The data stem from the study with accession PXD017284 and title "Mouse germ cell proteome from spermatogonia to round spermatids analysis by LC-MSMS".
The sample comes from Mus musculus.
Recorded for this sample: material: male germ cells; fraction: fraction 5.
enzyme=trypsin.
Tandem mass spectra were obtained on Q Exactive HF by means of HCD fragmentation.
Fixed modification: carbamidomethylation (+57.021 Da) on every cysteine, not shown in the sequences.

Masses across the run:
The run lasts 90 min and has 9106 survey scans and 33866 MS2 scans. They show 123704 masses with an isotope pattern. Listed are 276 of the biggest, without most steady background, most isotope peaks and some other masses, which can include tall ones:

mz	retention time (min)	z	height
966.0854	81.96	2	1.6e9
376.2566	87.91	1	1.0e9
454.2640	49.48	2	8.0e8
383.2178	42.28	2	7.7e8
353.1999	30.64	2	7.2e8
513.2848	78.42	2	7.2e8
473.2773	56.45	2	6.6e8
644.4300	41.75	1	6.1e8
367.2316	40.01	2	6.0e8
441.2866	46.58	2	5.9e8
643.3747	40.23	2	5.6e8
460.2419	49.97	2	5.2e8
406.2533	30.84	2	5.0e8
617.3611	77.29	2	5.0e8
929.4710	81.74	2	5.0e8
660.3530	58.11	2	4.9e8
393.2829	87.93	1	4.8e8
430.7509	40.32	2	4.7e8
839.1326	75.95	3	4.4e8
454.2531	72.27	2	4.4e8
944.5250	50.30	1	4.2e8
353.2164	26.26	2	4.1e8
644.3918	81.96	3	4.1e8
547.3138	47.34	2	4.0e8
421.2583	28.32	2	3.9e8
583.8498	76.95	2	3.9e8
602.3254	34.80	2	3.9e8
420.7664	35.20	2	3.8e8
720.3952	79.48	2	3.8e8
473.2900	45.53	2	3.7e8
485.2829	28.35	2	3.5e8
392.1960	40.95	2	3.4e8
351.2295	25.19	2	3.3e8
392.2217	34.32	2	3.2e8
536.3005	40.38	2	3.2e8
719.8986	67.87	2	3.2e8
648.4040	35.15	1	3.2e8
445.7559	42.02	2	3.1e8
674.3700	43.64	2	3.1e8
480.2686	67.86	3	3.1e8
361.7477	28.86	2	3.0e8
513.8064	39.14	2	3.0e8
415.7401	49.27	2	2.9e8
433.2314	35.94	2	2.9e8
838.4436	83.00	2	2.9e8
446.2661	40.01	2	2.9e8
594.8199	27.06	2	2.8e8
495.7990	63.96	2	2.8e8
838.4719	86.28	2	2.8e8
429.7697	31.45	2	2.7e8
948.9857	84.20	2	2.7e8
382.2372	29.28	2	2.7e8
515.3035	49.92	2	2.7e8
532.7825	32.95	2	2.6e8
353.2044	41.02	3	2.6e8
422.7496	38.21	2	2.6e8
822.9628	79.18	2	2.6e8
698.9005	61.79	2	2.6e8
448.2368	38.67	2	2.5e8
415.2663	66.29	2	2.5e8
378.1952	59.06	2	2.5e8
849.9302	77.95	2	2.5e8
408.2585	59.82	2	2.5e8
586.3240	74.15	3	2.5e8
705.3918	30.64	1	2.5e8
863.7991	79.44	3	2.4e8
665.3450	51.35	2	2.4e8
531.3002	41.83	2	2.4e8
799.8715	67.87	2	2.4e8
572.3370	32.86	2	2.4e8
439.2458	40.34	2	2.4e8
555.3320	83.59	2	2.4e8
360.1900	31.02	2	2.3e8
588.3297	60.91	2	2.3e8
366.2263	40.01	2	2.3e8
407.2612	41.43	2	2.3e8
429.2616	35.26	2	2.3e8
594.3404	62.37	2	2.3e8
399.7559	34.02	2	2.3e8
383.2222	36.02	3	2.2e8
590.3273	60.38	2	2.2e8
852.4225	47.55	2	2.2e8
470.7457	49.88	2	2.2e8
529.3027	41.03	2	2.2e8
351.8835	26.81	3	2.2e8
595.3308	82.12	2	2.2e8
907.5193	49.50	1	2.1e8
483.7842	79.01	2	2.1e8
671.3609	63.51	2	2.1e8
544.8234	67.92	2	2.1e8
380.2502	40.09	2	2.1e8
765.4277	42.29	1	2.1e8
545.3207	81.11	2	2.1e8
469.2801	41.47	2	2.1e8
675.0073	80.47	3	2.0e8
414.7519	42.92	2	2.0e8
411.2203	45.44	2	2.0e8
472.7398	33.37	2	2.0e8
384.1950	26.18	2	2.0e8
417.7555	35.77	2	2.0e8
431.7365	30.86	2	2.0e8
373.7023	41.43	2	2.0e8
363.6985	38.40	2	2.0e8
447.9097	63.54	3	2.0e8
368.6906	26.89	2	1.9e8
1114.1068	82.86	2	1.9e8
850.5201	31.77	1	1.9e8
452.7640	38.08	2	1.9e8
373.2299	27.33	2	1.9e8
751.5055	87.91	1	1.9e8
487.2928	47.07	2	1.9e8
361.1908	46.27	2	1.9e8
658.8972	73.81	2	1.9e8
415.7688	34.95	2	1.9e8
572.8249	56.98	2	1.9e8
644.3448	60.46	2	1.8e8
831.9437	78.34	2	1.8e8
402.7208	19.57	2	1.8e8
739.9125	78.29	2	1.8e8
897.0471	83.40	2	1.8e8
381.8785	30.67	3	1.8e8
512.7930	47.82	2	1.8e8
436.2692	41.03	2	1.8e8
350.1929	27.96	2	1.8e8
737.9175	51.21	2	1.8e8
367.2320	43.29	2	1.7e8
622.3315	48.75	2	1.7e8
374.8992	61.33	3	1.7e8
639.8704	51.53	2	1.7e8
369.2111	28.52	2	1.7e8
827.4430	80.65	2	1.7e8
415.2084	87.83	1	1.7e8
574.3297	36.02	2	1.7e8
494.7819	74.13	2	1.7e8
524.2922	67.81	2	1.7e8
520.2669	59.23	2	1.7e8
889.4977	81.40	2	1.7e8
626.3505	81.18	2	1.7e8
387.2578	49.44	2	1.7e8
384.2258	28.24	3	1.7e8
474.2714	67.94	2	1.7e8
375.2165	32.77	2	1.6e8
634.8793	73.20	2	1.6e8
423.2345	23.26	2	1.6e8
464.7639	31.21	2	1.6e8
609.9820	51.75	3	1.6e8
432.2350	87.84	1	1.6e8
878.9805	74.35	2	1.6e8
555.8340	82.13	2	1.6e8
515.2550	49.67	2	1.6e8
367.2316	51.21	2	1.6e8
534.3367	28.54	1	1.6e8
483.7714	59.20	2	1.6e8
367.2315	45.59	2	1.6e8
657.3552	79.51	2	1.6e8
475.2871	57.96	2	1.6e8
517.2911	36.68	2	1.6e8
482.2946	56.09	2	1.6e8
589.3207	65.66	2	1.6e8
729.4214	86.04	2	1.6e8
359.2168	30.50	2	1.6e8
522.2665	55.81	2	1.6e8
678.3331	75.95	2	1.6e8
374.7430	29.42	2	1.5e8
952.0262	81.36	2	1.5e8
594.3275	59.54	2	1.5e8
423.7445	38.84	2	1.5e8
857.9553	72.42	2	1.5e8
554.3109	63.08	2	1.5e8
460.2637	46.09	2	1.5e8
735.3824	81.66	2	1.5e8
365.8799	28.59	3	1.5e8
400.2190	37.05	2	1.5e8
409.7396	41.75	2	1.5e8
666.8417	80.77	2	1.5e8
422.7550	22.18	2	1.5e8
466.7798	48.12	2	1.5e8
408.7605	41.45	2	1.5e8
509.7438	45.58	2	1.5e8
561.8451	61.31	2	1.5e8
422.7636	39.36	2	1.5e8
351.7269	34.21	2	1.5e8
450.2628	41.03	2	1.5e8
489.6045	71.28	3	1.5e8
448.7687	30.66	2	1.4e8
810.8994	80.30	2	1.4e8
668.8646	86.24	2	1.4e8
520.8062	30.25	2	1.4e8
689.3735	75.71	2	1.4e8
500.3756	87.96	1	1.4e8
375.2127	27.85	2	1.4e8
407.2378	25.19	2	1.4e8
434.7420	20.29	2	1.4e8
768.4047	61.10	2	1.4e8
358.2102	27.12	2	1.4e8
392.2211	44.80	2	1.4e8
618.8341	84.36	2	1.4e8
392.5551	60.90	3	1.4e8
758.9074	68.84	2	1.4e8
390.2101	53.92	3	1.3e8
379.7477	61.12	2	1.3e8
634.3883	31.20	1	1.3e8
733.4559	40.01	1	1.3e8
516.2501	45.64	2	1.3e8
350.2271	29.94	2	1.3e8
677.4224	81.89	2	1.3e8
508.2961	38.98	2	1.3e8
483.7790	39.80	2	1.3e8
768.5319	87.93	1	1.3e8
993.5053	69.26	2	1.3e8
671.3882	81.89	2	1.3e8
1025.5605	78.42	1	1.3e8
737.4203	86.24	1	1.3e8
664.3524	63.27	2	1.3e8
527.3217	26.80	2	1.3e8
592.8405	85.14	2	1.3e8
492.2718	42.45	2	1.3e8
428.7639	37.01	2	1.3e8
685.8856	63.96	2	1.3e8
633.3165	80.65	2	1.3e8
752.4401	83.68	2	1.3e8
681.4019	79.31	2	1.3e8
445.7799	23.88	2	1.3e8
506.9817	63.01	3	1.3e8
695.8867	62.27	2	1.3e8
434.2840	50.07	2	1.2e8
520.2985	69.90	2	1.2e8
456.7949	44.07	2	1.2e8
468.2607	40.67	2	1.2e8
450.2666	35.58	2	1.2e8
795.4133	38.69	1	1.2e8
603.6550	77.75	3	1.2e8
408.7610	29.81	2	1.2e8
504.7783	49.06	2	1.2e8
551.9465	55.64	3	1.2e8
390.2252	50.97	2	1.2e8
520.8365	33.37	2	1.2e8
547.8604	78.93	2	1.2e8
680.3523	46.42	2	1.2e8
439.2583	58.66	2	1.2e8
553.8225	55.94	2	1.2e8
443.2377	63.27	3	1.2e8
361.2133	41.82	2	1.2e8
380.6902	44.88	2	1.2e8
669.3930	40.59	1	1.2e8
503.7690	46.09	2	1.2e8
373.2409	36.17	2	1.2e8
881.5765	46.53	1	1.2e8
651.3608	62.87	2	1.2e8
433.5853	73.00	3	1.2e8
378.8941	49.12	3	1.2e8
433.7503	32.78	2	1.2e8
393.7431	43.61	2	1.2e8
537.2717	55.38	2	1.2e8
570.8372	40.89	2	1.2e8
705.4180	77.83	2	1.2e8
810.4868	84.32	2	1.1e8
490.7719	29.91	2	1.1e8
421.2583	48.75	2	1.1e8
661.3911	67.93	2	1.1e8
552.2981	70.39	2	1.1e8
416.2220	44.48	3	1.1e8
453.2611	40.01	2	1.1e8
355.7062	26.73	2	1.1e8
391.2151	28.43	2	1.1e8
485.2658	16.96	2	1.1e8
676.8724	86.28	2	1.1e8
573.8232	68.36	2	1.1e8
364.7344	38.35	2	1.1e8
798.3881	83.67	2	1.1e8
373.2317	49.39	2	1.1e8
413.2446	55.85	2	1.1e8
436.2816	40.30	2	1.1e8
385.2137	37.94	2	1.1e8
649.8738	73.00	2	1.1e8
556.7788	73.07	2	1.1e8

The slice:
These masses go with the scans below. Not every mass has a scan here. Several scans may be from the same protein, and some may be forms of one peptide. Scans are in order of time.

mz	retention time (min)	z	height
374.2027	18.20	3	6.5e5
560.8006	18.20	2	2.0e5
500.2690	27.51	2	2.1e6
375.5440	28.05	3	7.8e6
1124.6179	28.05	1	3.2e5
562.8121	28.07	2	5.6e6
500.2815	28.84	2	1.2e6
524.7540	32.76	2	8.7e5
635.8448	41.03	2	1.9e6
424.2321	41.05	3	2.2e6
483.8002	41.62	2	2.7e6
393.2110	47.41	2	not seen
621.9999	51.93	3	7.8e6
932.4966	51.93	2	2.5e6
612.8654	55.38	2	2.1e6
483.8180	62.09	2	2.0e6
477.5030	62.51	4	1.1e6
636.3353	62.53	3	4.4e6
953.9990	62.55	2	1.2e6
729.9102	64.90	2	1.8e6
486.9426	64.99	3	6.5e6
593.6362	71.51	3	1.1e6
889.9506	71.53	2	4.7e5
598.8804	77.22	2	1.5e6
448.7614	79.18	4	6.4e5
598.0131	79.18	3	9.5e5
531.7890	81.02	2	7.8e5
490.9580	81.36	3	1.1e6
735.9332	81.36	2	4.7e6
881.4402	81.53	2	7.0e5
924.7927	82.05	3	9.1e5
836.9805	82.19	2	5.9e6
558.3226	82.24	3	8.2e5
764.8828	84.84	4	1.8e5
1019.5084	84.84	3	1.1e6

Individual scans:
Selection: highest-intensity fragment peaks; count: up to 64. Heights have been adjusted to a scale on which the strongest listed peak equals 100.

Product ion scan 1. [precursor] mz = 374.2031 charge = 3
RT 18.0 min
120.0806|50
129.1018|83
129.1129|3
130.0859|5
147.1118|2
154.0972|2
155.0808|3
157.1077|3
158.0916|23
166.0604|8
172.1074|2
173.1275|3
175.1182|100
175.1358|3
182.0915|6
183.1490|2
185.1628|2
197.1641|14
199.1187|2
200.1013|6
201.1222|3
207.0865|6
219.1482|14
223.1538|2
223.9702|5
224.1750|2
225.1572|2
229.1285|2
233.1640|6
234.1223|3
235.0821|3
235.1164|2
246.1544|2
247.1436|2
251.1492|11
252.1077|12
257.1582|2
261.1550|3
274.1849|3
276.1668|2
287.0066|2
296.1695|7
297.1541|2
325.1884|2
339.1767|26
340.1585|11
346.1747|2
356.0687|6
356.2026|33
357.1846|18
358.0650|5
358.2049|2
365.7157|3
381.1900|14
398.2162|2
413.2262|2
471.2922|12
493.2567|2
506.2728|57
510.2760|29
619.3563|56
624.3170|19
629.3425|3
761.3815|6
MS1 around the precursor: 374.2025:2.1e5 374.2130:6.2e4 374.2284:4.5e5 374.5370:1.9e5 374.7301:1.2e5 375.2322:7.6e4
Sequence: VFIHNPHTR - 99%
Peak assignments: 120.0806 imm F | 129.1129 imm R | 157.1077 y(1)-H2O+ | 158.0916 y(1)-NH3+ | 175.1182 y(1)+ | 219.1482 a(2)+ | 247.1436 b(2)+ | 276.1668 y(2)+ | 381.1900 y(6)++ | 398.2162 int. FIH | 413.2262 y(3)+ | 493.2567 y(4)-NH3+ | 510.2760 y(4)+ | 624.3170 y(5)+ | 761.3815 y(6)+

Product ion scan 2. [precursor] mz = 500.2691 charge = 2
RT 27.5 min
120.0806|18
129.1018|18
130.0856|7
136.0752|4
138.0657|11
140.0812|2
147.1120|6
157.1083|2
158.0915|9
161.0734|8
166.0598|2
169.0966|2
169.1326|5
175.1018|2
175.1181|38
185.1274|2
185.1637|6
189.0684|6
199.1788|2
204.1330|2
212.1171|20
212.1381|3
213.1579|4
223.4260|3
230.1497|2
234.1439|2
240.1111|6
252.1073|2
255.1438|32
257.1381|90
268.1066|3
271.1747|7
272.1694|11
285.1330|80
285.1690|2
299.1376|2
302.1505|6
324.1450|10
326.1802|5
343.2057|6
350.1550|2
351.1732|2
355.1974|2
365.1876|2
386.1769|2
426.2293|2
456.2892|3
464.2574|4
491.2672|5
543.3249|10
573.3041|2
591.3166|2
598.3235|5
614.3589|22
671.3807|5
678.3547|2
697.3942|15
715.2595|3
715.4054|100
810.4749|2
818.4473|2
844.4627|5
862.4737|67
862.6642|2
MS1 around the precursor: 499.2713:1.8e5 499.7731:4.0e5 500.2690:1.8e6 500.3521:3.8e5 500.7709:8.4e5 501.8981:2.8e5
Sequence: HFTASLAPR - 99%
Peak assignments: 120.0806 imm F | 157.1083 y(1)-H2O+ | 158.0915 y(1)-NH3+ | 169.0966 int. AP | 175.1181 y(1)+ | 185.1274 int. LA | 255.1438 y(2)-NH3+ | 257.1381 a(2)+ | 272.1694 y(2)+ | 285.1330 b(2)+ | 326.1802 y(3)-NH3+ | 343.2057 y(3)+ | 386.1769 b(3)+ | 456.2892 y(4)+ | 491.2672 p-H2O++ | 543.3249 y(5)+ | 614.3589 y(6)+ | 697.3942 y(7)-H2O+ | 715.4054 y(7)+ | 844.4627 y(8)-H2O+ | 862.4737 y(8)+

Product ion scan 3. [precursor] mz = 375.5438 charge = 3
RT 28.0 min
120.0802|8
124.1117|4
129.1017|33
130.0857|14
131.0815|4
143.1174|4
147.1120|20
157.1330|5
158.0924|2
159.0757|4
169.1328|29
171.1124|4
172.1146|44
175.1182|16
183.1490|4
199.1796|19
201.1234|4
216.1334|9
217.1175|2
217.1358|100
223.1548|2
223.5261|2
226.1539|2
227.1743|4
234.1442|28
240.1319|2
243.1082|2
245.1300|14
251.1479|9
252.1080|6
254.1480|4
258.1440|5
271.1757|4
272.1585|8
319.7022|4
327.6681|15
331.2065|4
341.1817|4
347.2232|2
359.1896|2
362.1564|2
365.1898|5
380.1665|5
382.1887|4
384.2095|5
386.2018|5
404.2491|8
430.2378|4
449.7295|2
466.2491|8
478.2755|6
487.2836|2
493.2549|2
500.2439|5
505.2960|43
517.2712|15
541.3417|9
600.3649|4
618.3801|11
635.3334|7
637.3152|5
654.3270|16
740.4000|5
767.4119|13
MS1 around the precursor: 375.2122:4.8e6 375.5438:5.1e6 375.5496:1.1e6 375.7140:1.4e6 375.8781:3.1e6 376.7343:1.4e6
Sequence: LLMLHNQQK - 99%
Peak assignments: 129.1017 y(1)-H2O+ | 130.0857 y(1)-NH3+ | 147.1120 y(1)+ | 199.1796 a(2)+ | 227.1743 b(2)+ | 258.1440 y(2)-NH3+ | 327.6681 y(5)++ | 365.1898 int. LHN | 380.1665 int. HNQ | 382.1887 int. MLH | 384.2095 y(6)++ | 386.2018 y(3)-NH3+ | 449.7295 y(7)++ | 500.2439 y(4)-NH3+ | 517.2712 y(4)+ | 654.3270 y(5)+ | 767.4119 y(6)+

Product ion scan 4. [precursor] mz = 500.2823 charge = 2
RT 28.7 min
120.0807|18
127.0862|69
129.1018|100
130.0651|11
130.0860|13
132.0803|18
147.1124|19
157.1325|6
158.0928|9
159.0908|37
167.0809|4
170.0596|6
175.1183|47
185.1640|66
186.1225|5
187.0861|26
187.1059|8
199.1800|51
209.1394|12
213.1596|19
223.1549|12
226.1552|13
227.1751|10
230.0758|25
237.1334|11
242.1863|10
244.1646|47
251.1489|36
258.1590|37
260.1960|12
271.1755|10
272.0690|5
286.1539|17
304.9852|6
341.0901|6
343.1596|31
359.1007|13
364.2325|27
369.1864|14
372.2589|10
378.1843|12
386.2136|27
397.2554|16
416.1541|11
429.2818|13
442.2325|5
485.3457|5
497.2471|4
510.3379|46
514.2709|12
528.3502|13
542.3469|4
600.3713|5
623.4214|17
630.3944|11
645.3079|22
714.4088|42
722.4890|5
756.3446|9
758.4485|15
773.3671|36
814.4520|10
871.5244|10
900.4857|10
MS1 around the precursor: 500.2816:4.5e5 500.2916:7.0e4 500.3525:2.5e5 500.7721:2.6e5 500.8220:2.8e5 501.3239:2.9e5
Sequence: VWNDLKPK - 99%
Peak assignments: 129.1018 y(1)-H2O+ | 130.0860 y(1)-NH3+ | 147.1124 y(1)+ | 159.0908 imm W | 226.1552 y(2)-H2O+ | 244.1646 y(2)+ | 258.1590 a(2)+ | 286.1539 b(2)+ | 372.2589 y(3)+ | 442.2325 y(7)-NH3++ | 485.3457 y(4)+ | 600.3713 y(5)+ | 714.4088 y(6)+ | 900.4857 y(7)+
Looks chimeric with: LIQMQPNR, 2+, precursor 500.27. Ions: 175.1183 y(1)+ | 227.1751 b(2)+ | 386.2136 y(3)+ | 514.2709 y(4)+ | 645.3079 y(5)+ | 773.3671 y(6)+

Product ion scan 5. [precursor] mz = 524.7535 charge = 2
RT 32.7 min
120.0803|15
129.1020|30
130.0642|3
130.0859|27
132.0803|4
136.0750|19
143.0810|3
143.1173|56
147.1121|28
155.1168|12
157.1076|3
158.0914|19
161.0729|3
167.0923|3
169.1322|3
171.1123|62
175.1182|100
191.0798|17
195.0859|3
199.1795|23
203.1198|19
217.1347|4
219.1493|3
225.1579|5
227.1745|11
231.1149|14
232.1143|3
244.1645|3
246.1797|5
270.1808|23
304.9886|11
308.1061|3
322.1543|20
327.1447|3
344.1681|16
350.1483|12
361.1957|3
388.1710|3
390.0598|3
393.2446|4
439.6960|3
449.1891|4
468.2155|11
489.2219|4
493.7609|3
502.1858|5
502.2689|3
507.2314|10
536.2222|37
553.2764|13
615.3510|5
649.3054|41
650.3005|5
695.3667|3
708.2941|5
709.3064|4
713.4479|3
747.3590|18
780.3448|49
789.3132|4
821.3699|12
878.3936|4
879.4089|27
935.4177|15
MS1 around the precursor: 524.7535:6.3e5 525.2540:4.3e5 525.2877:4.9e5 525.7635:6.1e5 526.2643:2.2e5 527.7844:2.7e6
Sequence: LGMGHCFVK - 99%
Peak assignments: 120.0803 imm F | 129.1020 y(1)-H2O+ | 130.0859 y(1)-NH3+ | 143.1173 a(2)+ | 147.1121 y(1)+ | 171.1123 b(2)+ | 246.1797 y(2)+ | 393.2446 y(3)+ | 439.6960 y(7)++ | 468.2155 y(8)++ | 502.1858 int. GHCF | 553.2764 y(4)+ | 747.3590 y(6)+ | 878.3936 y(7)+ | 935.4177 y(8)+
Looks chimeric with: AVVMISCNR, 2+, precursor 525.26. Ions: 175.1182 y(1)+ | 270.1808 b(3)+ | 449.1891 y(3)+ | 536.2222 y(4)+ | 649.3054 y(5)+ | 780.3448 y(6)+ | 879.4089 y(7)+

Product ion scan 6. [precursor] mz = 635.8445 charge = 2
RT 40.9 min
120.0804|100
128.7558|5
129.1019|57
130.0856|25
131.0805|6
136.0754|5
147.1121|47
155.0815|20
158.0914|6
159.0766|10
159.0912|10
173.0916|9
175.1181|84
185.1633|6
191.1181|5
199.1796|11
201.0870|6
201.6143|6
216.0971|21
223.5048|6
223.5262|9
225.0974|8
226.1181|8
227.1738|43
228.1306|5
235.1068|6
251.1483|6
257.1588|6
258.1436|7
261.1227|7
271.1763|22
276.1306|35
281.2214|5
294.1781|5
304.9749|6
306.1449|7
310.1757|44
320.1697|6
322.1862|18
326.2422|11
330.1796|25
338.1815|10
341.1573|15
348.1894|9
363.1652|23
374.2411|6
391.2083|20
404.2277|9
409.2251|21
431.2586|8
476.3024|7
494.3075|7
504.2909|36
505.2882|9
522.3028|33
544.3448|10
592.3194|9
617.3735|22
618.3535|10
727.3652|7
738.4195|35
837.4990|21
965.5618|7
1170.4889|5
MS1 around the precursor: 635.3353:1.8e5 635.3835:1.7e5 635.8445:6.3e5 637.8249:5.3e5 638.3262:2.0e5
Sequence: SAFQVGHLGAGVK - 99%
Peak assignments: 120.0804 imm F | 129.1019 y(1)-H2O+ | 130.0856 y(1)-NH3+ | 131.0805 a(2)+ | 147.1121 y(1)+ | 159.0766 b(2)+ | 306.1449 b(3)+ | 374.2411 y(4)+ | 431.2586 y(5)+ | 544.3448 y(6)+ | 727.3652 b(7)+ | 738.4195 y(8)+ | 837.4990 y(9)+ | 965.5618 y(10)+

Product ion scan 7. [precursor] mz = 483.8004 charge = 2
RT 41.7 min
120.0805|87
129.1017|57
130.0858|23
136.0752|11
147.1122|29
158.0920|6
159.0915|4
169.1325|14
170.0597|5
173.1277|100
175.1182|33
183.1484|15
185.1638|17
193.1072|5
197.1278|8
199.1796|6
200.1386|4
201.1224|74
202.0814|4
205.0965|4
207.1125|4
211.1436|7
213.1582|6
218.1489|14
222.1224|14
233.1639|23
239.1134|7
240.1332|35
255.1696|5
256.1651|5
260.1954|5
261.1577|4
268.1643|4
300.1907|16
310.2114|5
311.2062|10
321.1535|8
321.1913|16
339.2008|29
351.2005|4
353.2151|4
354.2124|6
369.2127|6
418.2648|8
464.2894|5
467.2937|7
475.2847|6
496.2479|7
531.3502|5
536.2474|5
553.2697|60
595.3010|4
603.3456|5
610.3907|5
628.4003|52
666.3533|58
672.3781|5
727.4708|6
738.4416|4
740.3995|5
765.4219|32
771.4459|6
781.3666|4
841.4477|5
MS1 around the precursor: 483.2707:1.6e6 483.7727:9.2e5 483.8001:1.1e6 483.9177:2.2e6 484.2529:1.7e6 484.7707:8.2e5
Sequence: [Gln->pyro-Glu]-QKVPLGTLK - 99%
Peak assignments: 129.1017 y(1)-H2O+ | 130.0858 y(1)-NH3+ | 147.1122 y(1)+ | 201.1224 y(4)-NH3++ | 222.1224 b(2)-H2O+ | 240.1332 b(2)+ | 260.1954 y(2)+ | 268.1643 int. PLG | 310.2114 int. VPL | 311.2062 a(3)+ | 321.1913 b(3)-H2O+ | 339.2008 b(3)+ | 369.2127 int. PLGT | 418.2648 y(4)+ | 475.2847 p-NH3++ | 531.3502 y(5)+ | 610.3907 y(6)-H2O+ | 628.4003 y(6)+ | 727.4708 y(7)+

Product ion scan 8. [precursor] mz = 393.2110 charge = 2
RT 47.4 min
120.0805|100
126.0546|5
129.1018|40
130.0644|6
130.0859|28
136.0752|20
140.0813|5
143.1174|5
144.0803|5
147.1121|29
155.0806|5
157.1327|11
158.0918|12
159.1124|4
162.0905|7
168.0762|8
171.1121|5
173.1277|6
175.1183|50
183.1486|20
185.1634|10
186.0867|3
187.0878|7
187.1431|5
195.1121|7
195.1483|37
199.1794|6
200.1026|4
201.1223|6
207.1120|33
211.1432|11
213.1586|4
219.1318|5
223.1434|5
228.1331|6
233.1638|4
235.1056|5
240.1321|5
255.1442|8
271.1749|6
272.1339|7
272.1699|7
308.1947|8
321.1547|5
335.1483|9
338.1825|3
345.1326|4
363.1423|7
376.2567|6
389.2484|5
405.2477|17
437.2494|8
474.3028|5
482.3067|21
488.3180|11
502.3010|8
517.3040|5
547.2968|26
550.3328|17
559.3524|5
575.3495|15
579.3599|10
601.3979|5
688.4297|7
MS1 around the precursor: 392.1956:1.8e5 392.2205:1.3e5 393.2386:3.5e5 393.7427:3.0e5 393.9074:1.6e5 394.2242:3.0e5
Sequence: FSVSFAK - 50%
Peak assignments: 120.0805 imm F | 129.1018 y(1)-H2O+ | 130.0859 y(1)-NH3+ | 147.1121 y(1)+ | 201.1223 y(2)-NH3+ | 207.1120 a(2)+ | 235.1056 b(2)+

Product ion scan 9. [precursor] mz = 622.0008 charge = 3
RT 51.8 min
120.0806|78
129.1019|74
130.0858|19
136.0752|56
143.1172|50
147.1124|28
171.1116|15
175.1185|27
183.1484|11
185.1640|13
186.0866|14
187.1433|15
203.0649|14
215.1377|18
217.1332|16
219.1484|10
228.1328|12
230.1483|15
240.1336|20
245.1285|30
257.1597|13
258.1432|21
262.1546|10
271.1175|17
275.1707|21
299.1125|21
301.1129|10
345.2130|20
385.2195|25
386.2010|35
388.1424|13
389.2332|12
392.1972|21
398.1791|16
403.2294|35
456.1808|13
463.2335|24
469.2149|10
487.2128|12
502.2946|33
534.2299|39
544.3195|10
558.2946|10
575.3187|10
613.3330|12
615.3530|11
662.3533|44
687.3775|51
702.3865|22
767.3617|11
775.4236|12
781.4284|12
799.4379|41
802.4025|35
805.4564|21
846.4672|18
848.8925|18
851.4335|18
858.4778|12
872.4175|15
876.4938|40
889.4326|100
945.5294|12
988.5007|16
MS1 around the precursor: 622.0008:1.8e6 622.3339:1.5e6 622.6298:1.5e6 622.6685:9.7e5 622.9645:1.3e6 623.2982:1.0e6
Sequence: ITKPFFAAVSDGQVQQK - 99%
Peak assignments: 120.0806 imm F | 129.1019 y(1)-H2O+ | 130.0858 y(1)-NH3+ | 143.1172 int. AV-CO | 147.1124 y(1)+ | 171.1116 int. AV | 186.0866 int. GQ | 187.1433 a(2)+ | 203.0649 int. SD | 215.1377 b(2)+ | 217.1332 int. PF-CO | 228.1328 int. QV | 230.1483 int. TK | 245.1285 int. PF | 257.1597 y(2)-H2O+ | 258.1432 y(2)-NH3+ | 275.1707 y(2)+ | 301.1129 int. DGQ | 385.2195 y(3)-H2O+ | 386.2010 y(3)-NH3+ | 388.1424 int. SDGQ | 392.1972 int. PFF | 403.2294 y(3)+ | 463.2335 int. PFFA | 502.2946 y(4)+ | 613.3330 y(5)-NH3+ | 687.3775 y(6)+ | 802.4025 y(7)+ | 805.4564 b(7)+ | 858.4778 b(8)-H2O+ | 876.4938 b(8)+ | 889.4326 y(8)+ | 988.5007 y(9)+

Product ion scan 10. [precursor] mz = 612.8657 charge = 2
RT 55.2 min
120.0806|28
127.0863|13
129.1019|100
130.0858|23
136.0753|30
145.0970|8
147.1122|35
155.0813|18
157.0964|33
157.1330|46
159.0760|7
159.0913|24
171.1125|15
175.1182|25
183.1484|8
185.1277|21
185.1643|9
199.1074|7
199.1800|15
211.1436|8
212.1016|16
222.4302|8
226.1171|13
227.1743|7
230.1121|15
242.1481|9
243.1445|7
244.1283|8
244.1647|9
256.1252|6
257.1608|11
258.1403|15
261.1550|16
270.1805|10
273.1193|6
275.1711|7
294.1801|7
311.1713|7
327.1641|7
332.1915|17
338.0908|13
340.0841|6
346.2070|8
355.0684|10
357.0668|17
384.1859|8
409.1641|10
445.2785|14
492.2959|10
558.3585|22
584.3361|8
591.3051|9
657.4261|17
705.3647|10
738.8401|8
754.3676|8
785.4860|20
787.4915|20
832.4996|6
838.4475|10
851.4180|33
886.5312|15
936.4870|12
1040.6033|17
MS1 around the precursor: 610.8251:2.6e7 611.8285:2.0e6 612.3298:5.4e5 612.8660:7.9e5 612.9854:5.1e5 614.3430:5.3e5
Sequence: ALGPTQVLLANK - 99%
Peak assignments: 129.1019 y(1)-H2O+ | 130.0858 y(1)-NH3+ | 147.1122 y(1)+ | 157.1330 a(2)+ | 185.1277 b(2)+ | 242.1481 b(3)+ | 243.1445 y(2)-H2O+ | 244.1283 y(2)-NH3+ | 261.1550 y(2)+ | 327.1641 int. PTQ | 332.1915 y(3)+ | 384.1859 int. GPTQ | 445.2785 y(4)+ | 492.2959 y(9)++ | 558.3585 y(5)+ | 657.4261 y(6)+ | 785.4860 y(7)+ | 886.5312 y(8)+ | 1040.6033 y(10)+

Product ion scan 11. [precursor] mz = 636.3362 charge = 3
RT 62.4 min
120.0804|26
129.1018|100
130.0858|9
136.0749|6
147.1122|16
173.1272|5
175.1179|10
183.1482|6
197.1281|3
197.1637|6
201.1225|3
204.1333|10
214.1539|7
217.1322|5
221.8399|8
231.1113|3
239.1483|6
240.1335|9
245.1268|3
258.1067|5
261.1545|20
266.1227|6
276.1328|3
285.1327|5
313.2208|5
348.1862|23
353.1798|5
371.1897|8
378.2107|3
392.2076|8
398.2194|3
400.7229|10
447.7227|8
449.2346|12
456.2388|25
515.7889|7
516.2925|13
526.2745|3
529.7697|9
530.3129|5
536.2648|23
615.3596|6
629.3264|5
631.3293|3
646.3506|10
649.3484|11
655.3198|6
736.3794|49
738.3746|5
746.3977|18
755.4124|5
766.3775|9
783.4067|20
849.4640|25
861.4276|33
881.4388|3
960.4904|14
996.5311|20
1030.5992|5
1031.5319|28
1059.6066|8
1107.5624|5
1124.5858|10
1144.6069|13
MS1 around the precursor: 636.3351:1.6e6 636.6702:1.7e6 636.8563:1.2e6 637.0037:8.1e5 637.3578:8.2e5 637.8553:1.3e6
Sequence: KQELFHQFISLSTSGGK - 99%
Peak assignments: 120.0804 b(2)-H2O++ | 129.1018 y(1)-H2O+ | 130.0858 y(1)-NH3+ | 147.1122 y(1)+ | 173.1272 int. IS-CO | 201.1225 int. IS | 204.1333 y(2)+ | 239.1483 b(2)-H2O+ | 240.1335 b(2)-NH3+ | 258.1067 int. QE | 261.1545 y(3)+ | 266.1227 int. HQ | 276.1328 int. QF | 285.1327 int. FH | 348.1862 y(4)+ | 353.1798 int. QEL-H2O | 371.1897 int. QEL | 392.2076 b(6)++ | 398.2194 int. LFH | 447.7227 b(7)-NH3++ | 449.2346 y(5)+ | 456.2388 b(7)++ | 526.2745 int. LFHQ | 529.7697 b(8)++ | 536.2648 y(6)+ | 629.3264 b(5)-NH3+ | 631.3293 y(12)++ | 646.3506 b(5)+ | 649.3484 y(7)+ | 736.3794 y(8)+ | 755.4124 a(6)+ | 766.3775 b(6)-NH3+ | 783.4067 b(6)+ | 849.4640 y(9)+ | 881.4388 y(16)-NH3++ | 996.5311 y(10)+ | 1107.5624 y(11)-NH3+ | 1124.5858 y(11)+

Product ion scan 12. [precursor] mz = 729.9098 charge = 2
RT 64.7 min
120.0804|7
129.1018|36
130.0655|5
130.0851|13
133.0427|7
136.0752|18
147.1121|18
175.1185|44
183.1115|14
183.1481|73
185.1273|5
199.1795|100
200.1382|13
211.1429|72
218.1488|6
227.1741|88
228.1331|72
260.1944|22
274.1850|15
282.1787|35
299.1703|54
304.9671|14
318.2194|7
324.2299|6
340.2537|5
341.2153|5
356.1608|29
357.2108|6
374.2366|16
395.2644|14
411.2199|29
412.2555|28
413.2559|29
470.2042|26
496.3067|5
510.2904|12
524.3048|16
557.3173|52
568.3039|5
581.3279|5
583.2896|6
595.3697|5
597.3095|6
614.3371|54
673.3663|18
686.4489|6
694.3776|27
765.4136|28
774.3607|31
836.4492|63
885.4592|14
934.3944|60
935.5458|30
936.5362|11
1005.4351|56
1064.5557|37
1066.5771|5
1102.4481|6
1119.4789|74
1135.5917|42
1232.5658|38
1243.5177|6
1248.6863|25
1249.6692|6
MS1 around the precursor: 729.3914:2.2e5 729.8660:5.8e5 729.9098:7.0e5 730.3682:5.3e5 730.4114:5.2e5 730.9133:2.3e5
Sequence: LPLAEVAAHPWVR - 99%
Peak assignments: 175.1185 y(1)+ | 183.1481 a(2)+ | 211.1429 b(2)+ | 274.1850 y(2)+ | 282.1787 int. PLA | 324.2299 b(3)+ | 395.2644 b(4)+ | 411.2199 int. PLAE | 510.2904 int. PLAEV | 524.3048 b(5)+ | 557.3173 y(4)+ | 568.3039 y(10)++ | 581.3279 int. PLAEVA | 673.3663 y(12)++ | 694.3776 y(5)+ | 765.4136 y(6)+ | 836.4492 y(7)+ | 1064.5557 y(9)+ | 1135.5917 y(10)+ | 1248.6863 y(11)+
Looks chimeric with: ILLNACCPGWVR, 2+, precursor 729.87. Ions: 227.1741 b(2)+ | 614.3371 y(5)+ | 934.3944 y(7)+ | 1005.4351 y(8)+ | 1119.4789 y(9)+ | 1232.5658 y(10)+

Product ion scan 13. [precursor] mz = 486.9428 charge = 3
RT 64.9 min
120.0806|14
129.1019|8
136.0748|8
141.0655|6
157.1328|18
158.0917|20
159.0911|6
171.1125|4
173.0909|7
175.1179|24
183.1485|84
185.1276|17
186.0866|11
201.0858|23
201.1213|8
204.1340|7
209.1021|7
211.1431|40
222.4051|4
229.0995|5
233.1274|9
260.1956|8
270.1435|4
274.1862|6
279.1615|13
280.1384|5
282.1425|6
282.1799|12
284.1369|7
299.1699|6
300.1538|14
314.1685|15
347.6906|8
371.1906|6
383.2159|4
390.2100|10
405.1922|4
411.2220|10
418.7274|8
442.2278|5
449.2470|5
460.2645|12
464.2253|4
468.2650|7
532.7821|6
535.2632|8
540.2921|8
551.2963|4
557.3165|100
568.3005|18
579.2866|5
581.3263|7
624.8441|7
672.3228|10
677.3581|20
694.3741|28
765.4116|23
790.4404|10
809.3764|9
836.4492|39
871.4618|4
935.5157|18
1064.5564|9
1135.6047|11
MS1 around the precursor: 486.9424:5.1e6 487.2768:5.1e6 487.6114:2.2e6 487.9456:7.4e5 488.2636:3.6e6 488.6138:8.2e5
The same neutral mass as scan 12, at another charge and at about the same time. Shared peaks include that scan's y(2)+, y(4)+, y(5)+, y(6)+, y(7)+, y(9)+, y(10)+ and y(10)++.
Sequence: LPLAEVAAHPWVR - 99%
Peak assignments: 157.1328 int. LA-CO | 158.0917 y(1)-NH3+ | 159.0911 imm W | 171.1125 int. VA | 173.0909 int. AE-CO | 175.1179 y(1)+ | 183.1485 a(2)+ | 185.1276 int. LA | 201.0858 int. AE | 209.1021 int. AH | 211.1431 b(2)+ | 274.1862 y(2)+ | 279.1615 y(4)++ | 280.1384 int. AAH | 282.1425 int. AEV-H2O | 282.1799 int. PLA | 284.1369 int. PW | 300.1538 int. AEV | 314.1685 int. LAE | 347.6906 y(5)++ | 371.1906 int. AEVA | 411.2220 int. PLAE | 418.7274 y(7)++ | 449.2470 y(12)+++ | 460.2645 y(3)+ | 468.2650 y(8)++ | 532.7821 y(9)++ | 540.2921 y(4)-NH3+ | 557.3165 y(4)+ | 568.3005 y(10)++ | 581.3263 int. PLAEVA | 624.8441 y(11)++ | 694.3741 y(5)+ | 765.4116 y(6)+ | 836.4492 y(7)+ | 935.5157 y(8)+ | 1064.5564 y(9)+ | 1135.6047 y(10)+

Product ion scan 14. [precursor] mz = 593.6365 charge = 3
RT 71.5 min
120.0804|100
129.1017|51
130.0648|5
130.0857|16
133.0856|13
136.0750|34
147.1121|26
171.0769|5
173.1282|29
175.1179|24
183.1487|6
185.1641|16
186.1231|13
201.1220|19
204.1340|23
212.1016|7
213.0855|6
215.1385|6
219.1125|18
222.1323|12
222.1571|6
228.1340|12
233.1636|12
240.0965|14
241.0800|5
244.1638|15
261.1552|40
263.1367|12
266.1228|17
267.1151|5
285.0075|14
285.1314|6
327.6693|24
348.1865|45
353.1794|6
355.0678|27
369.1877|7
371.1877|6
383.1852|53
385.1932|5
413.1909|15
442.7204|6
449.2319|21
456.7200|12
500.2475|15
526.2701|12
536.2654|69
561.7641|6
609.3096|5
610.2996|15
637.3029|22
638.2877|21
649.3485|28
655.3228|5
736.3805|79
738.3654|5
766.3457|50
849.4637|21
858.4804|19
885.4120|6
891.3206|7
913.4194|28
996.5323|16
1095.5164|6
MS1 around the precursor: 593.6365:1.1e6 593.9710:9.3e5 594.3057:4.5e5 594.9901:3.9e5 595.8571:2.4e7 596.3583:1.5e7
Against scan 11, this peptide measures about 128.10 Da lighter. Recurring here: scan 11's y(3)+, y(4)+, y(5)+, y(6)+, y(7)+, y(8)+, y(9)+ and y(10)+. Shifted by that mass: that scan's b(6)+ to 655.3228 (b(5)+ here).
Sequence: QELFHQFISLSTSGGK - 99%
Peak assignments: 120.0804 imm F | 129.1017 y(1)-H2O+ | 130.0857 y(1)-NH3+ | 147.1121 y(1)+ | 173.1282 int. IS-CO | 186.1231 y(2)-H2O+ | 201.1220 int. IS | 204.1340 y(2)+ | 240.0965 b(2)-H2O+ | 241.0800 b(2)-NH3+ | 261.1552 y(3)+ | 266.1228 int. HQ | 285.1314 int. FH | 348.1865 y(4)+ | 353.1794 b(3)-H2O+ | 371.1877 b(3)+ | 383.1852 b(6)-H2O++ | 413.1909 int. FHQ | 449.2319 y(5)+ | 456.7200 b(7)-H2O++ | 500.2475 b(4)-H2O+ | 536.2654 y(6)+ | 637.3029 b(5)-H2O+ | 638.2877 b(5)-NH3+ | 649.3485 y(7)+ | 655.3228 b(5)+ | 736.3805 y(8)+ | 766.3457 b(6)-NH3+ | 849.4637 y(9)+ | 913.4194 b(7)-NH3+ | 996.5323 y(10)+

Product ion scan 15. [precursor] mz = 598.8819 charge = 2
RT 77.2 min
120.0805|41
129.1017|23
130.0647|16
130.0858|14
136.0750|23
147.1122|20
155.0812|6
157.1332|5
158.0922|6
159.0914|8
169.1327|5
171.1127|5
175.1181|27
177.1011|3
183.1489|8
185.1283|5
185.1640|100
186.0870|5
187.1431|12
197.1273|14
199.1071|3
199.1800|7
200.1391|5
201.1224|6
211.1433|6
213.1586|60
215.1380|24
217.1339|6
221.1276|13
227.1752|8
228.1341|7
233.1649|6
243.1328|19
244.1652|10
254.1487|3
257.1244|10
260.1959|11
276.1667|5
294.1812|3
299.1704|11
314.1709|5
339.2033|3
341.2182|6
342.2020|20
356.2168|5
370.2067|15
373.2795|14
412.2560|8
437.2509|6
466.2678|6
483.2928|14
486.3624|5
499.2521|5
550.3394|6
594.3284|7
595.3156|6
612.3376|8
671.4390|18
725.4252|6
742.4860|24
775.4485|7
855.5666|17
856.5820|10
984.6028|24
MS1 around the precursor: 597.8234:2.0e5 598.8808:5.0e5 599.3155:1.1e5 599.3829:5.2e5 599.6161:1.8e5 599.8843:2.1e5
Sequence: VLELAANILIK - 99%
Peak assignments: 129.1017 y(1)-H2O+ | 130.0858 y(1)-NH3+ | 147.1122 y(1)+ | 157.1332 int. LA-CO | 158.0922 int. AN-CO | 185.1283 int. LA | 185.1640 a(2)+ | 186.0870 int. AN | 199.1800 int. IL-CO | 200.1391 int. NI-CO | 213.1586 b(2)+ | 215.1380 int. LE-CO | 227.1752 int. IL | 228.1341 int. NI | 243.1328 int. LE | 257.1244 int. AAN | 260.1959 y(2)+ | 299.1704 int. ANI | 314.1709 int. ELA | 341.2182 int. NIL | 342.2020 b(3)+ | 356.2168 int. LEL | 370.2067 int. LAAN | 373.2795 y(3)+ | 412.2560 int. ANIL | 486.3624 y(4)+ | 671.4390 y(6)+ | 742.4860 y(7)+ | 855.5666 y(8)+ | 984.6028 y(9)+

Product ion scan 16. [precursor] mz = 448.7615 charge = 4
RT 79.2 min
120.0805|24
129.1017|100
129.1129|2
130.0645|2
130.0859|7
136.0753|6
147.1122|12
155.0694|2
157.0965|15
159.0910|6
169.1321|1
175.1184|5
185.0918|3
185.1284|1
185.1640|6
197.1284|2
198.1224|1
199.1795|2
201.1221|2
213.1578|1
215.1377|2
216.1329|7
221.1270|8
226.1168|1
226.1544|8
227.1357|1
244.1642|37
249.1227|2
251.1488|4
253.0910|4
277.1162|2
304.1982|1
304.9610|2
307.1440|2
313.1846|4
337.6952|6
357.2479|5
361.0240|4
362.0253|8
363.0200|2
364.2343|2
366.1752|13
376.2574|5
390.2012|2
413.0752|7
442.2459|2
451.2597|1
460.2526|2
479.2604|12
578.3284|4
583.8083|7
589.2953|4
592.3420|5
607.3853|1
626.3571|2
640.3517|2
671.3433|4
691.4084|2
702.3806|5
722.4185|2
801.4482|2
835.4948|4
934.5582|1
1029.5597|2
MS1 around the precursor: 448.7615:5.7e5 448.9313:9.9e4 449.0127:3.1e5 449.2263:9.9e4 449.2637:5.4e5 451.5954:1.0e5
Sequence: GVPSKFELVIDHLIPK - 99%
Peak assignments: 120.0805 imm F | 129.1017 a(2)+ | 130.0859 y(1)-NH3+ | 147.1122 y(1)+ | 157.0965 b(2)+ | 169.1321 int. VP-CO | 185.0918 int. PS | 185.1640 int. LV-CO | 197.1284 int. VP | 198.1224 int. SK-H2O | 213.1578 int. LV | 216.1329 int. SK | 226.1544 a(3)+ | 227.1357 y(2)-NH3+ | 244.1642 y(2)+ | 249.1227 int. FE-CO | 251.1488 int. HL | 253.0910 int. DH | 277.1162 int. FE | 304.1982 y(5)++ | 313.1846 int. PSK | 357.2479 y(3)+ | 364.2343 int. HLI | 366.1752 int. IDH | 390.2012 int. FEL | 451.2597 b(5)-H2O+ | 460.2526 int. PSKF | 479.2604 b(13)+++ | 589.2953 int. PSKFE | 607.3853 y(5)+ | 702.3806 int. PSKFEL | 722.4185 y(6)+ | 835.4948 y(7)+ | 934.5582 y(8)+

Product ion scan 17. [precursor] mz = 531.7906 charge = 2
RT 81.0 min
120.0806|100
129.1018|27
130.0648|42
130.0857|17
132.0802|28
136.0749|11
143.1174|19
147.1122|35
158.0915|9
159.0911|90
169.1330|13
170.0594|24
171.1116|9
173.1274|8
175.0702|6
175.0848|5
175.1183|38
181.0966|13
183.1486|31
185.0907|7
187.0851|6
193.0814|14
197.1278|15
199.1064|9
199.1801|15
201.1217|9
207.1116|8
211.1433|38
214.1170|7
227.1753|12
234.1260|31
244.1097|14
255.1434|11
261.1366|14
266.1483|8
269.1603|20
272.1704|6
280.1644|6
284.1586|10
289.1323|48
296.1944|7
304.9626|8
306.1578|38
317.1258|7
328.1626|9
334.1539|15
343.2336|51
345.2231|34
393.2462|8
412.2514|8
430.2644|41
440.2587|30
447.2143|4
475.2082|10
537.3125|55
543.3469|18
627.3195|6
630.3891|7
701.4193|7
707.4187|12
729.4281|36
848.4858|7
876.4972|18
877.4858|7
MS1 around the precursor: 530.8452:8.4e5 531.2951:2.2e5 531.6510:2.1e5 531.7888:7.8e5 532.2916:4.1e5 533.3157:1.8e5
Sequence: WFWLSPVK - 99%
Peak assignments: 120.0806 imm F | 129.1018 y(1)-H2O+ | 130.0857 y(1)-NH3+ | 147.1122 y(1)+ | 159.0911 imm W | 266.1483 int. SPV-H2O | 284.1586 int. SPV | 306.1578 a(2)+ | 334.1539 b(2)+ | 343.2336 y(3)+ | 412.2514 y(4)-H2O+ | 430.2644 y(4)+ | 543.3469 y(5)+ | 729.4281 y(6)+ | 876.4972 y(7)+

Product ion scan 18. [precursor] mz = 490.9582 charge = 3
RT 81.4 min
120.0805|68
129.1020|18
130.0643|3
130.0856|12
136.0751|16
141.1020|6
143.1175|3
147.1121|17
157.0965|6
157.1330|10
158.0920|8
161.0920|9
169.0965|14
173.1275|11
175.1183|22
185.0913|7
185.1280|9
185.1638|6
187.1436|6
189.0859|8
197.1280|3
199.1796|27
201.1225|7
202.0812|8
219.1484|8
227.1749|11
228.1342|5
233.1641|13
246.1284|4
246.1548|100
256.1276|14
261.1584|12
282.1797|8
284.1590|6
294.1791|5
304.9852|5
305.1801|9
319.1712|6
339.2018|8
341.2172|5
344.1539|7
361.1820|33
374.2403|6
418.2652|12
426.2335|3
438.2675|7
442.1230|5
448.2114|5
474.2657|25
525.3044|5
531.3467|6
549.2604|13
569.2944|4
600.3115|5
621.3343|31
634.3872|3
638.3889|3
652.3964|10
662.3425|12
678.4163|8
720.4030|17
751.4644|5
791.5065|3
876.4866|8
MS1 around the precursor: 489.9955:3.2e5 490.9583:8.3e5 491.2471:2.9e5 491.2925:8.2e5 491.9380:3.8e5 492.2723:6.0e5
Sequence: LLSPALGVVFLN[Deamidated]AR - 99%
Peak assignments: 120.0805 imm F | 129.1020 int. GV-CO | 141.1020 int. PA-CO | 157.0965 int. GV | 157.1330 int. AL-CO | 158.0920 y(1)-NH3+ | 169.0965 int. PA | 173.1275 int. LS-CO | 175.1183 y(1)+ | 185.0913 int. SP | 185.1280 int. AL | 199.1796 a(2)+ | 201.1225 int. LS | 227.1749 b(2)+ | 233.1641 int. FL-CO | 246.1548 y(2)+ | 256.1276 int. SPA | 261.1584 int. FL | 282.1797 int. PAL | 339.2018 int. PALG | 341.2172 int. ALGV | 344.1539 y(3)-NH3+ | 361.1820 y(3)+ | 438.2675 int. PALGV | 474.2657 y(4)+ | 621.3343 y(5)+ | 634.3872 b(7)-H2O+ | 652.3964 b(7)+ | 720.4030 y(6)+ | 751.4644 b(8)+ | 876.4866 y(8)+

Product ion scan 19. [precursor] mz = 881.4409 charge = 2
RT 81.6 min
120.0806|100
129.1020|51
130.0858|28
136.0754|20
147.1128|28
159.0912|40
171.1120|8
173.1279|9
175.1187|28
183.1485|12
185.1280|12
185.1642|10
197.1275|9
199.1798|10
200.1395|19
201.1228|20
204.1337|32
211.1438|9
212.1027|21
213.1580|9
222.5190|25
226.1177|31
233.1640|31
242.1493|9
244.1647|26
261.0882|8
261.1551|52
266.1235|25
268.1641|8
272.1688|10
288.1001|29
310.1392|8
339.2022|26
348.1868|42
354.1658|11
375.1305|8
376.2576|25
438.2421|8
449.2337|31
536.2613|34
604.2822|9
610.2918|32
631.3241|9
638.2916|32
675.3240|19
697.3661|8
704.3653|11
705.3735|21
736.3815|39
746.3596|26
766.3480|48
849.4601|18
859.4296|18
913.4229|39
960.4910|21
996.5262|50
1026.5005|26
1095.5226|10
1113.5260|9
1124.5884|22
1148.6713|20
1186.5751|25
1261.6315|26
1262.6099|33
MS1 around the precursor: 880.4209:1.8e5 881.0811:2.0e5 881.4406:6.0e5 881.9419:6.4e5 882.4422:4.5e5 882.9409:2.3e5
Compared with scan 14, this peptide measures about 17.02 Da lighter. Recurring here: that scan's y(2)+, y(3)+, y(4)+, y(5)+, y(6)+, y(8)+, y(9)+ and y(10)+. Shifted by that mass: scan 14's b(3)+ to 354.1658, b(5)+ to 638.2916.
Sequence: [Gln->pyro-Glu]-QELFHQFISLSTSGGK - 99%
Peak assignments: 120.0806 imm F | 129.1020 y(1)-H2O+ | 130.0858 y(1)-NH3+ | 147.1128 y(1)+ | 173.1279 int. IS-CO | 201.1228 int. IS | 204.1337 y(2)+ | 261.1551 y(3)+ | 266.1235 int. HQ | 348.1868 y(4)+ | 354.1658 b(3)+ | 449.2337 y(5)+ | 536.2613 y(6)+ | 610.2918 a(5)+ | 631.3241 y(12)++ | 638.2916 b(5)+ | 736.3815 y(8)+ | 766.3480 b(6)+ | 849.4601 y(9)+ | 913.4229 b(7)+ | 996.5262 y(10)+ | 1026.5005 b(8)+ | 1095.5226 b(9)-H2O+ | 1113.5260 b(9)+ | 1124.5884 y(11)+ | 1261.6315 y(12)+

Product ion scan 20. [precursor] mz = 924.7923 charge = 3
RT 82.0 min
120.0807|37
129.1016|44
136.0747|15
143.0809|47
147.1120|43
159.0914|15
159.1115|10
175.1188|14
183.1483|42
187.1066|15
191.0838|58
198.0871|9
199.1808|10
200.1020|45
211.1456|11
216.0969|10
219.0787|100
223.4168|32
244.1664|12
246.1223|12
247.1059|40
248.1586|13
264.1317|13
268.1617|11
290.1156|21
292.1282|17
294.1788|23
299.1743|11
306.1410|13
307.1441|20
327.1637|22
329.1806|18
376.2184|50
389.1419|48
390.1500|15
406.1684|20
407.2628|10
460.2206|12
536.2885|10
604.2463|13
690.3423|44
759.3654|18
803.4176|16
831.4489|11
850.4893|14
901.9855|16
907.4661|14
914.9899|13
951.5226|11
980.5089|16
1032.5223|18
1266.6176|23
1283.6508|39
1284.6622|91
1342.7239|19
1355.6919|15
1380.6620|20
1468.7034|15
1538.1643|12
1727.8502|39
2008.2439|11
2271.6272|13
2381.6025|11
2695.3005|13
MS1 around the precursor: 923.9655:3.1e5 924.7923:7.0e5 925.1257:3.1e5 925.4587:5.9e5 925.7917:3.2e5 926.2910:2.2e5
Sequence: SMAQWLNTLPIHNFSGTALGAADTGAK - 99%
Peak assignments: 120.0807 imm F | 129.1016 y(1)-H2O+ | 147.1120 y(1)+ | 159.0914 imm W | 191.0838 a(2)+ | 200.1020 int. GAA | 219.0787 b(2)+ | 246.1223 y(5)++ | 290.1156 b(3)+ | 292.1282 int. FSG | 329.1806 int. LNT | 376.2184 y(4)+ | 406.1684 int. NFSG | 604.2463 b(5)+ | 690.3423 y(8)+ | 759.3654 y(16)++ | 803.4176 y(9)+ | 1032.5223 y(12)+ | 1266.6176 y(14)+ | 1380.6620 y(15)+ | 1727.8502 y(18)+

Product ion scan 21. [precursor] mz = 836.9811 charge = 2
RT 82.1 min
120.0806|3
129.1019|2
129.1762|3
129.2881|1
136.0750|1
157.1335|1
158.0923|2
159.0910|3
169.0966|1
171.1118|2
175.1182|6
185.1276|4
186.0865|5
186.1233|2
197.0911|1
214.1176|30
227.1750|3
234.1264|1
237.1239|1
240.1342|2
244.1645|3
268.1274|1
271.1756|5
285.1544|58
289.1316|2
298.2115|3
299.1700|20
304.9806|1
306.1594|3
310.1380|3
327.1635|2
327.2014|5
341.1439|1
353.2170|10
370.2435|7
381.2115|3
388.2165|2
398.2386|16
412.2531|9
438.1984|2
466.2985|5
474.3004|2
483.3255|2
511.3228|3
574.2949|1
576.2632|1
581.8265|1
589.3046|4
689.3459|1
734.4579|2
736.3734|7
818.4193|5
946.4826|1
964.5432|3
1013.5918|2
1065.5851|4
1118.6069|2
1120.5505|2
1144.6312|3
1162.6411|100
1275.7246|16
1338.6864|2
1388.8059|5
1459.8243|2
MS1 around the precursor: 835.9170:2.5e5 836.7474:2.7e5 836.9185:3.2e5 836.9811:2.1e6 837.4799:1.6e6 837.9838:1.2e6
Sequence: VNALLPTETFISVIR - 99%
Peak assignments: 120.0806 imm F | 157.1335 int. AL-CO | 158.0923 y(1)-NH3+ | 175.1182 y(1)+ | 185.1276 int. AL | 186.0865 int. NA | 186.1233 a(2)+ | 197.0911 b(2)-NH3+ | 214.1176 b(2)+ | 227.1750 int. LL | 268.1274 b(3)-NH3+ | 271.1756 y(2)-NH3+ | 285.1544 b(3)+ | 298.2115 int. ALL | 299.1700 int. NAL | 370.2435 y(3)-NH3+ | 381.2115 b(4)-NH3+ | 398.2386 b(4)+ | 412.2531 int. NALL | 474.3004 y(4)+ | 483.3255 a(5)+ | 511.3228 b(5)+ | 576.2632 int. PTETF | 581.8265 y(10)++ | 689.3459 int. PTETFI | 734.4579 y(6)+ | 964.5432 y(8)+ | 1065.5851 y(9)+ | 1144.6312 y(10)-H2O+ | 1162.6411 y(10)+ | 1275.7246 y(11)+ | 1388.8059 y(12)+

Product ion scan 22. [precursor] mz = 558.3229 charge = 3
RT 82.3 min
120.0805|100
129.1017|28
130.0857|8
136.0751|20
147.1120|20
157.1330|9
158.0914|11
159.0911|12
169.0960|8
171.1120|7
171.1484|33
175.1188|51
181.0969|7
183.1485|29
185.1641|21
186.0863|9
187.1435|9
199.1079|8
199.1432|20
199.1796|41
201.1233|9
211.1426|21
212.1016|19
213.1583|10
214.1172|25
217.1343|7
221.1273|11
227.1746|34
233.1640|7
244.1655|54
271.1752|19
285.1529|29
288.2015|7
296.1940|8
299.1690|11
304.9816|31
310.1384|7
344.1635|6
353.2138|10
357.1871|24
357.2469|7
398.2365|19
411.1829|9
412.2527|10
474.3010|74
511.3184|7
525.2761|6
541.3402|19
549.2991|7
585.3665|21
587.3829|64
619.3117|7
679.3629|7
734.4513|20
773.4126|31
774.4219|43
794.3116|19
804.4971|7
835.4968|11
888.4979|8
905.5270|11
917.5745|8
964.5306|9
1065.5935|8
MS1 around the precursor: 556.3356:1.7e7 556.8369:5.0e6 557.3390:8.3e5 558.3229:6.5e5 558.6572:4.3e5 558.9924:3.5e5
Same neutral mass as scan 21, at another charge and at about the same time. Recurring here: that scan's b(3)+, b(4)+, b(5)+, y(1)+, y(4)+, y(6)+, y(8)+ and y(9)+.
Sequence: VNALLPTETFISVIR - 99%
Peak assignments: 120.0805 imm F | 158.0914 y(1)-NH3+ | 175.1188 y(1)+ | 214.1172 b(2)+ | 271.1752 y(2)-NH3+ | 285.1529 b(3)+ | 288.2015 y(2)+ | 299.1690 int. NAL | 398.2365 b(4)+ | 412.2527 int. NALL | 474.3010 y(4)+ | 511.3184 b(5)+ | 587.3829 y(5)+ | 734.4513 y(6)+ | 835.4968 y(7)+ | 964.5306 y(8)+ | 1065.5935 y(9)+

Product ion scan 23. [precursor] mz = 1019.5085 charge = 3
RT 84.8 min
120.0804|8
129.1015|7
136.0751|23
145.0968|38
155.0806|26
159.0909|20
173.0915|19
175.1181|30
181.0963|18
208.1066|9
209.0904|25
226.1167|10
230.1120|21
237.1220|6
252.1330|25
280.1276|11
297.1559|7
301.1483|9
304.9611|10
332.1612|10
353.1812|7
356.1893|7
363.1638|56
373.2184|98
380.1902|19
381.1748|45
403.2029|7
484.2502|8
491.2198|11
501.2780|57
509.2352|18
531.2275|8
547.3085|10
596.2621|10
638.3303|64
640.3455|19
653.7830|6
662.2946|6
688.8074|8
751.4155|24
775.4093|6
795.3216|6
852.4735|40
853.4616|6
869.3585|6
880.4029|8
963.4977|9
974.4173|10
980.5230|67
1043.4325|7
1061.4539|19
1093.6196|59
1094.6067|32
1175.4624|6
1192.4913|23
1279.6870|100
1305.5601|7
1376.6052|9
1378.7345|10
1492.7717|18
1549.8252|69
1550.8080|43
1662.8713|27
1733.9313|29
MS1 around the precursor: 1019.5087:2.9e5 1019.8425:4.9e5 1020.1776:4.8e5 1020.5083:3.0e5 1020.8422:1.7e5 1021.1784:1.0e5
Sequence: QPATQSDTYSMLALGNVWLQTLHQPTR - 99%
Peak assignments: 136.0751 imm Y | 145.0968 int. AT-CO | 155.0806 int. AT-H2O | 159.0909 imm W | 173.0915 int. AT | 175.1181 y(1)+ | 208.1066 b(2)-H2O+ | 209.0904 b(2)-NH3+ | 226.1167 b(2)+ | 230.1120 int. TQ | 280.1276 b(3)-NH3+ | 297.1559 b(3)+ | 301.1483 int. ATQ | 332.1612 int. SML | 356.1893 y(3)-NH3+ | 373.2184 y(3)+ | 380.1902 b(4)-H2O+ | 381.1748 b(4)-NH3+ | 484.2502 y(4)-NH3+ | 501.2780 y(4)+ | 509.2352 b(5)-NH3+ | 547.3085 y(9)++ | 596.2621 b(6)-NH3+ | 638.3303 y(5)+ | 640.3455 y(10)++ | 751.4155 y(6)+ | 775.4093 y(13)++ | 852.4735 y(7)+ | 963.4977 y(8)-NH3+ | 974.4173 b(9)-H2O+ | 980.5230 y(8)+ | 1061.4539 b(10)-H2O+ | 1093.6196 y(9)+ | 1192.4913 b(11)-H2O+ | 1279.6870 y(10)+ | 1305.5601 b(12)-H2O+ | 1376.6052 b(13)-H2O+ | 1378.7345 y(11)+ | 1549.8252 y(13)+ | 1733.9313 y(15)+

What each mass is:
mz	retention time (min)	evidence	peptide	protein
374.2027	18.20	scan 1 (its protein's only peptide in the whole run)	VFIHNPHTR	Bbs2 (rests on one peptide)
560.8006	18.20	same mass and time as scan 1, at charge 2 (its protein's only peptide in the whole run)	VFIHNPHTR	Bbs2 (rests on one peptide)
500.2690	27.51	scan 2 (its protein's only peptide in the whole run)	HFTASLAPR	Klhl22 (rests on one peptide)
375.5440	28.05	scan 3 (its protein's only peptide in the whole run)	LLMLHNQQK	Xlr3b (or a close relative) (rests on one peptide)
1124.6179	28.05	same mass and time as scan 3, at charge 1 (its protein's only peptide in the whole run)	LLMLHNQQK	Xlr3b (or a close relative) (rests on one peptide)
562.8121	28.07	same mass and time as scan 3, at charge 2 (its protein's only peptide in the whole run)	LLMLHNQQK	Xlr3b (or a close relative) (rests on one peptide)
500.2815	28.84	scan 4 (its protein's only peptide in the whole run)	VWNDLKPK	Snx8 (rests on one peptide)
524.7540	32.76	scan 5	LGMGHCFVK	Ctr9
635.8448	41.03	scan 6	SAFQVGHLGAGVK	Mga
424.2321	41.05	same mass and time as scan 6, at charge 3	SAFQVGHLGAGVK	Mga
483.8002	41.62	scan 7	[Gln->pyro-Glu]-QKVPLGTLK	Morc2a
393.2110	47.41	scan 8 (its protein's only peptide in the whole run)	FSVSFAK (only a guess)	Ppip5k1, if the peptide is right (rests on one peptide)
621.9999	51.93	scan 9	ITKPFFAAVSDGQVQQK	Heatr1
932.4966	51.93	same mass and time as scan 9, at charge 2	ITKPFFAAVSDGQVQQK	Heatr1
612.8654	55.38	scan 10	ALGPTQVLLANK	Mga
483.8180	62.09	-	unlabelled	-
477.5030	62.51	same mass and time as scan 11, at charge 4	KQELFHQFISLSTSGGK	Heatr1
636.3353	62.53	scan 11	KQELFHQFISLSTSGGK	Heatr1
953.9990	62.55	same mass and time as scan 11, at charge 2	KQELFHQFISLSTSGGK	Heatr1
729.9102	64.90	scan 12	LPLAEVAAHPWVR	Aurkb
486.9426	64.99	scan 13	LPLAEVAAHPWVR	Aurkb
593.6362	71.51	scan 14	QELFHQFISLSTSGGK	Heatr1
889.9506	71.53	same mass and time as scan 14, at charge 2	QELFHQFISLSTSGGK	Heatr1
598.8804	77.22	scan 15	VLELAANILIK	Heatr1
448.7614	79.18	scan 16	GVPSKFELVIDHLIPK	Heatr1
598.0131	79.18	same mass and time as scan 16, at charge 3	GVPSKFELVIDHLIPK	Heatr1
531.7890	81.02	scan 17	WFWLSPVK	Heatr1
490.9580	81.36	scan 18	LLSPALGVVFLN[Deamidated]AR	Map1s
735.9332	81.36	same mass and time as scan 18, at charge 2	LLSPALGVVFLN[Deamidated]AR	Map1s
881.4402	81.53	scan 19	[Gln->pyro-Glu]-QELFHQFISLSTSGGK	Heatr1
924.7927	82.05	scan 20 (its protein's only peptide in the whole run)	SMAQWLNTLPIHNFSGTALGAADTGAK	Pus1 (rests on one peptide)
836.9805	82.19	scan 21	VNALLPTETFISVIR	Heatr1
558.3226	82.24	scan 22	VNALLPTETFISVIR	Heatr1
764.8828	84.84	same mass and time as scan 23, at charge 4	QPATQSDTYSMLALGNVWLQTLHQPTR	Ctr9
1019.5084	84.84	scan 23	QPATQSDTYSMLALGNVWLQTLHQPTR	Ctr9

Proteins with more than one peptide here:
- Scans 5 and 23: 2 peptides of RNA polymerase-associated protein CTR9 homolog (Ctr9, Q62018). These scans cover residues 202-210 and 594-620 of its 1173 residues.
- Scans 6 and 10: 2 peptides of MAX gene-associated protein (Mga, A2AWL7). These scans cover residues 2652-2663 and 2812-2824 of its 3003 residues.
- Scans 9, 11, 14, 15, 16, 17, 19, 21 and 22: 7 peptides of HEAT repeat-containing protein 1 (Heatr1, G3X9B1). These scans cover residues 160-167, 456-472, 575-585, 947-962, 1110-1126 and 1590-1604 of its 2143 residues.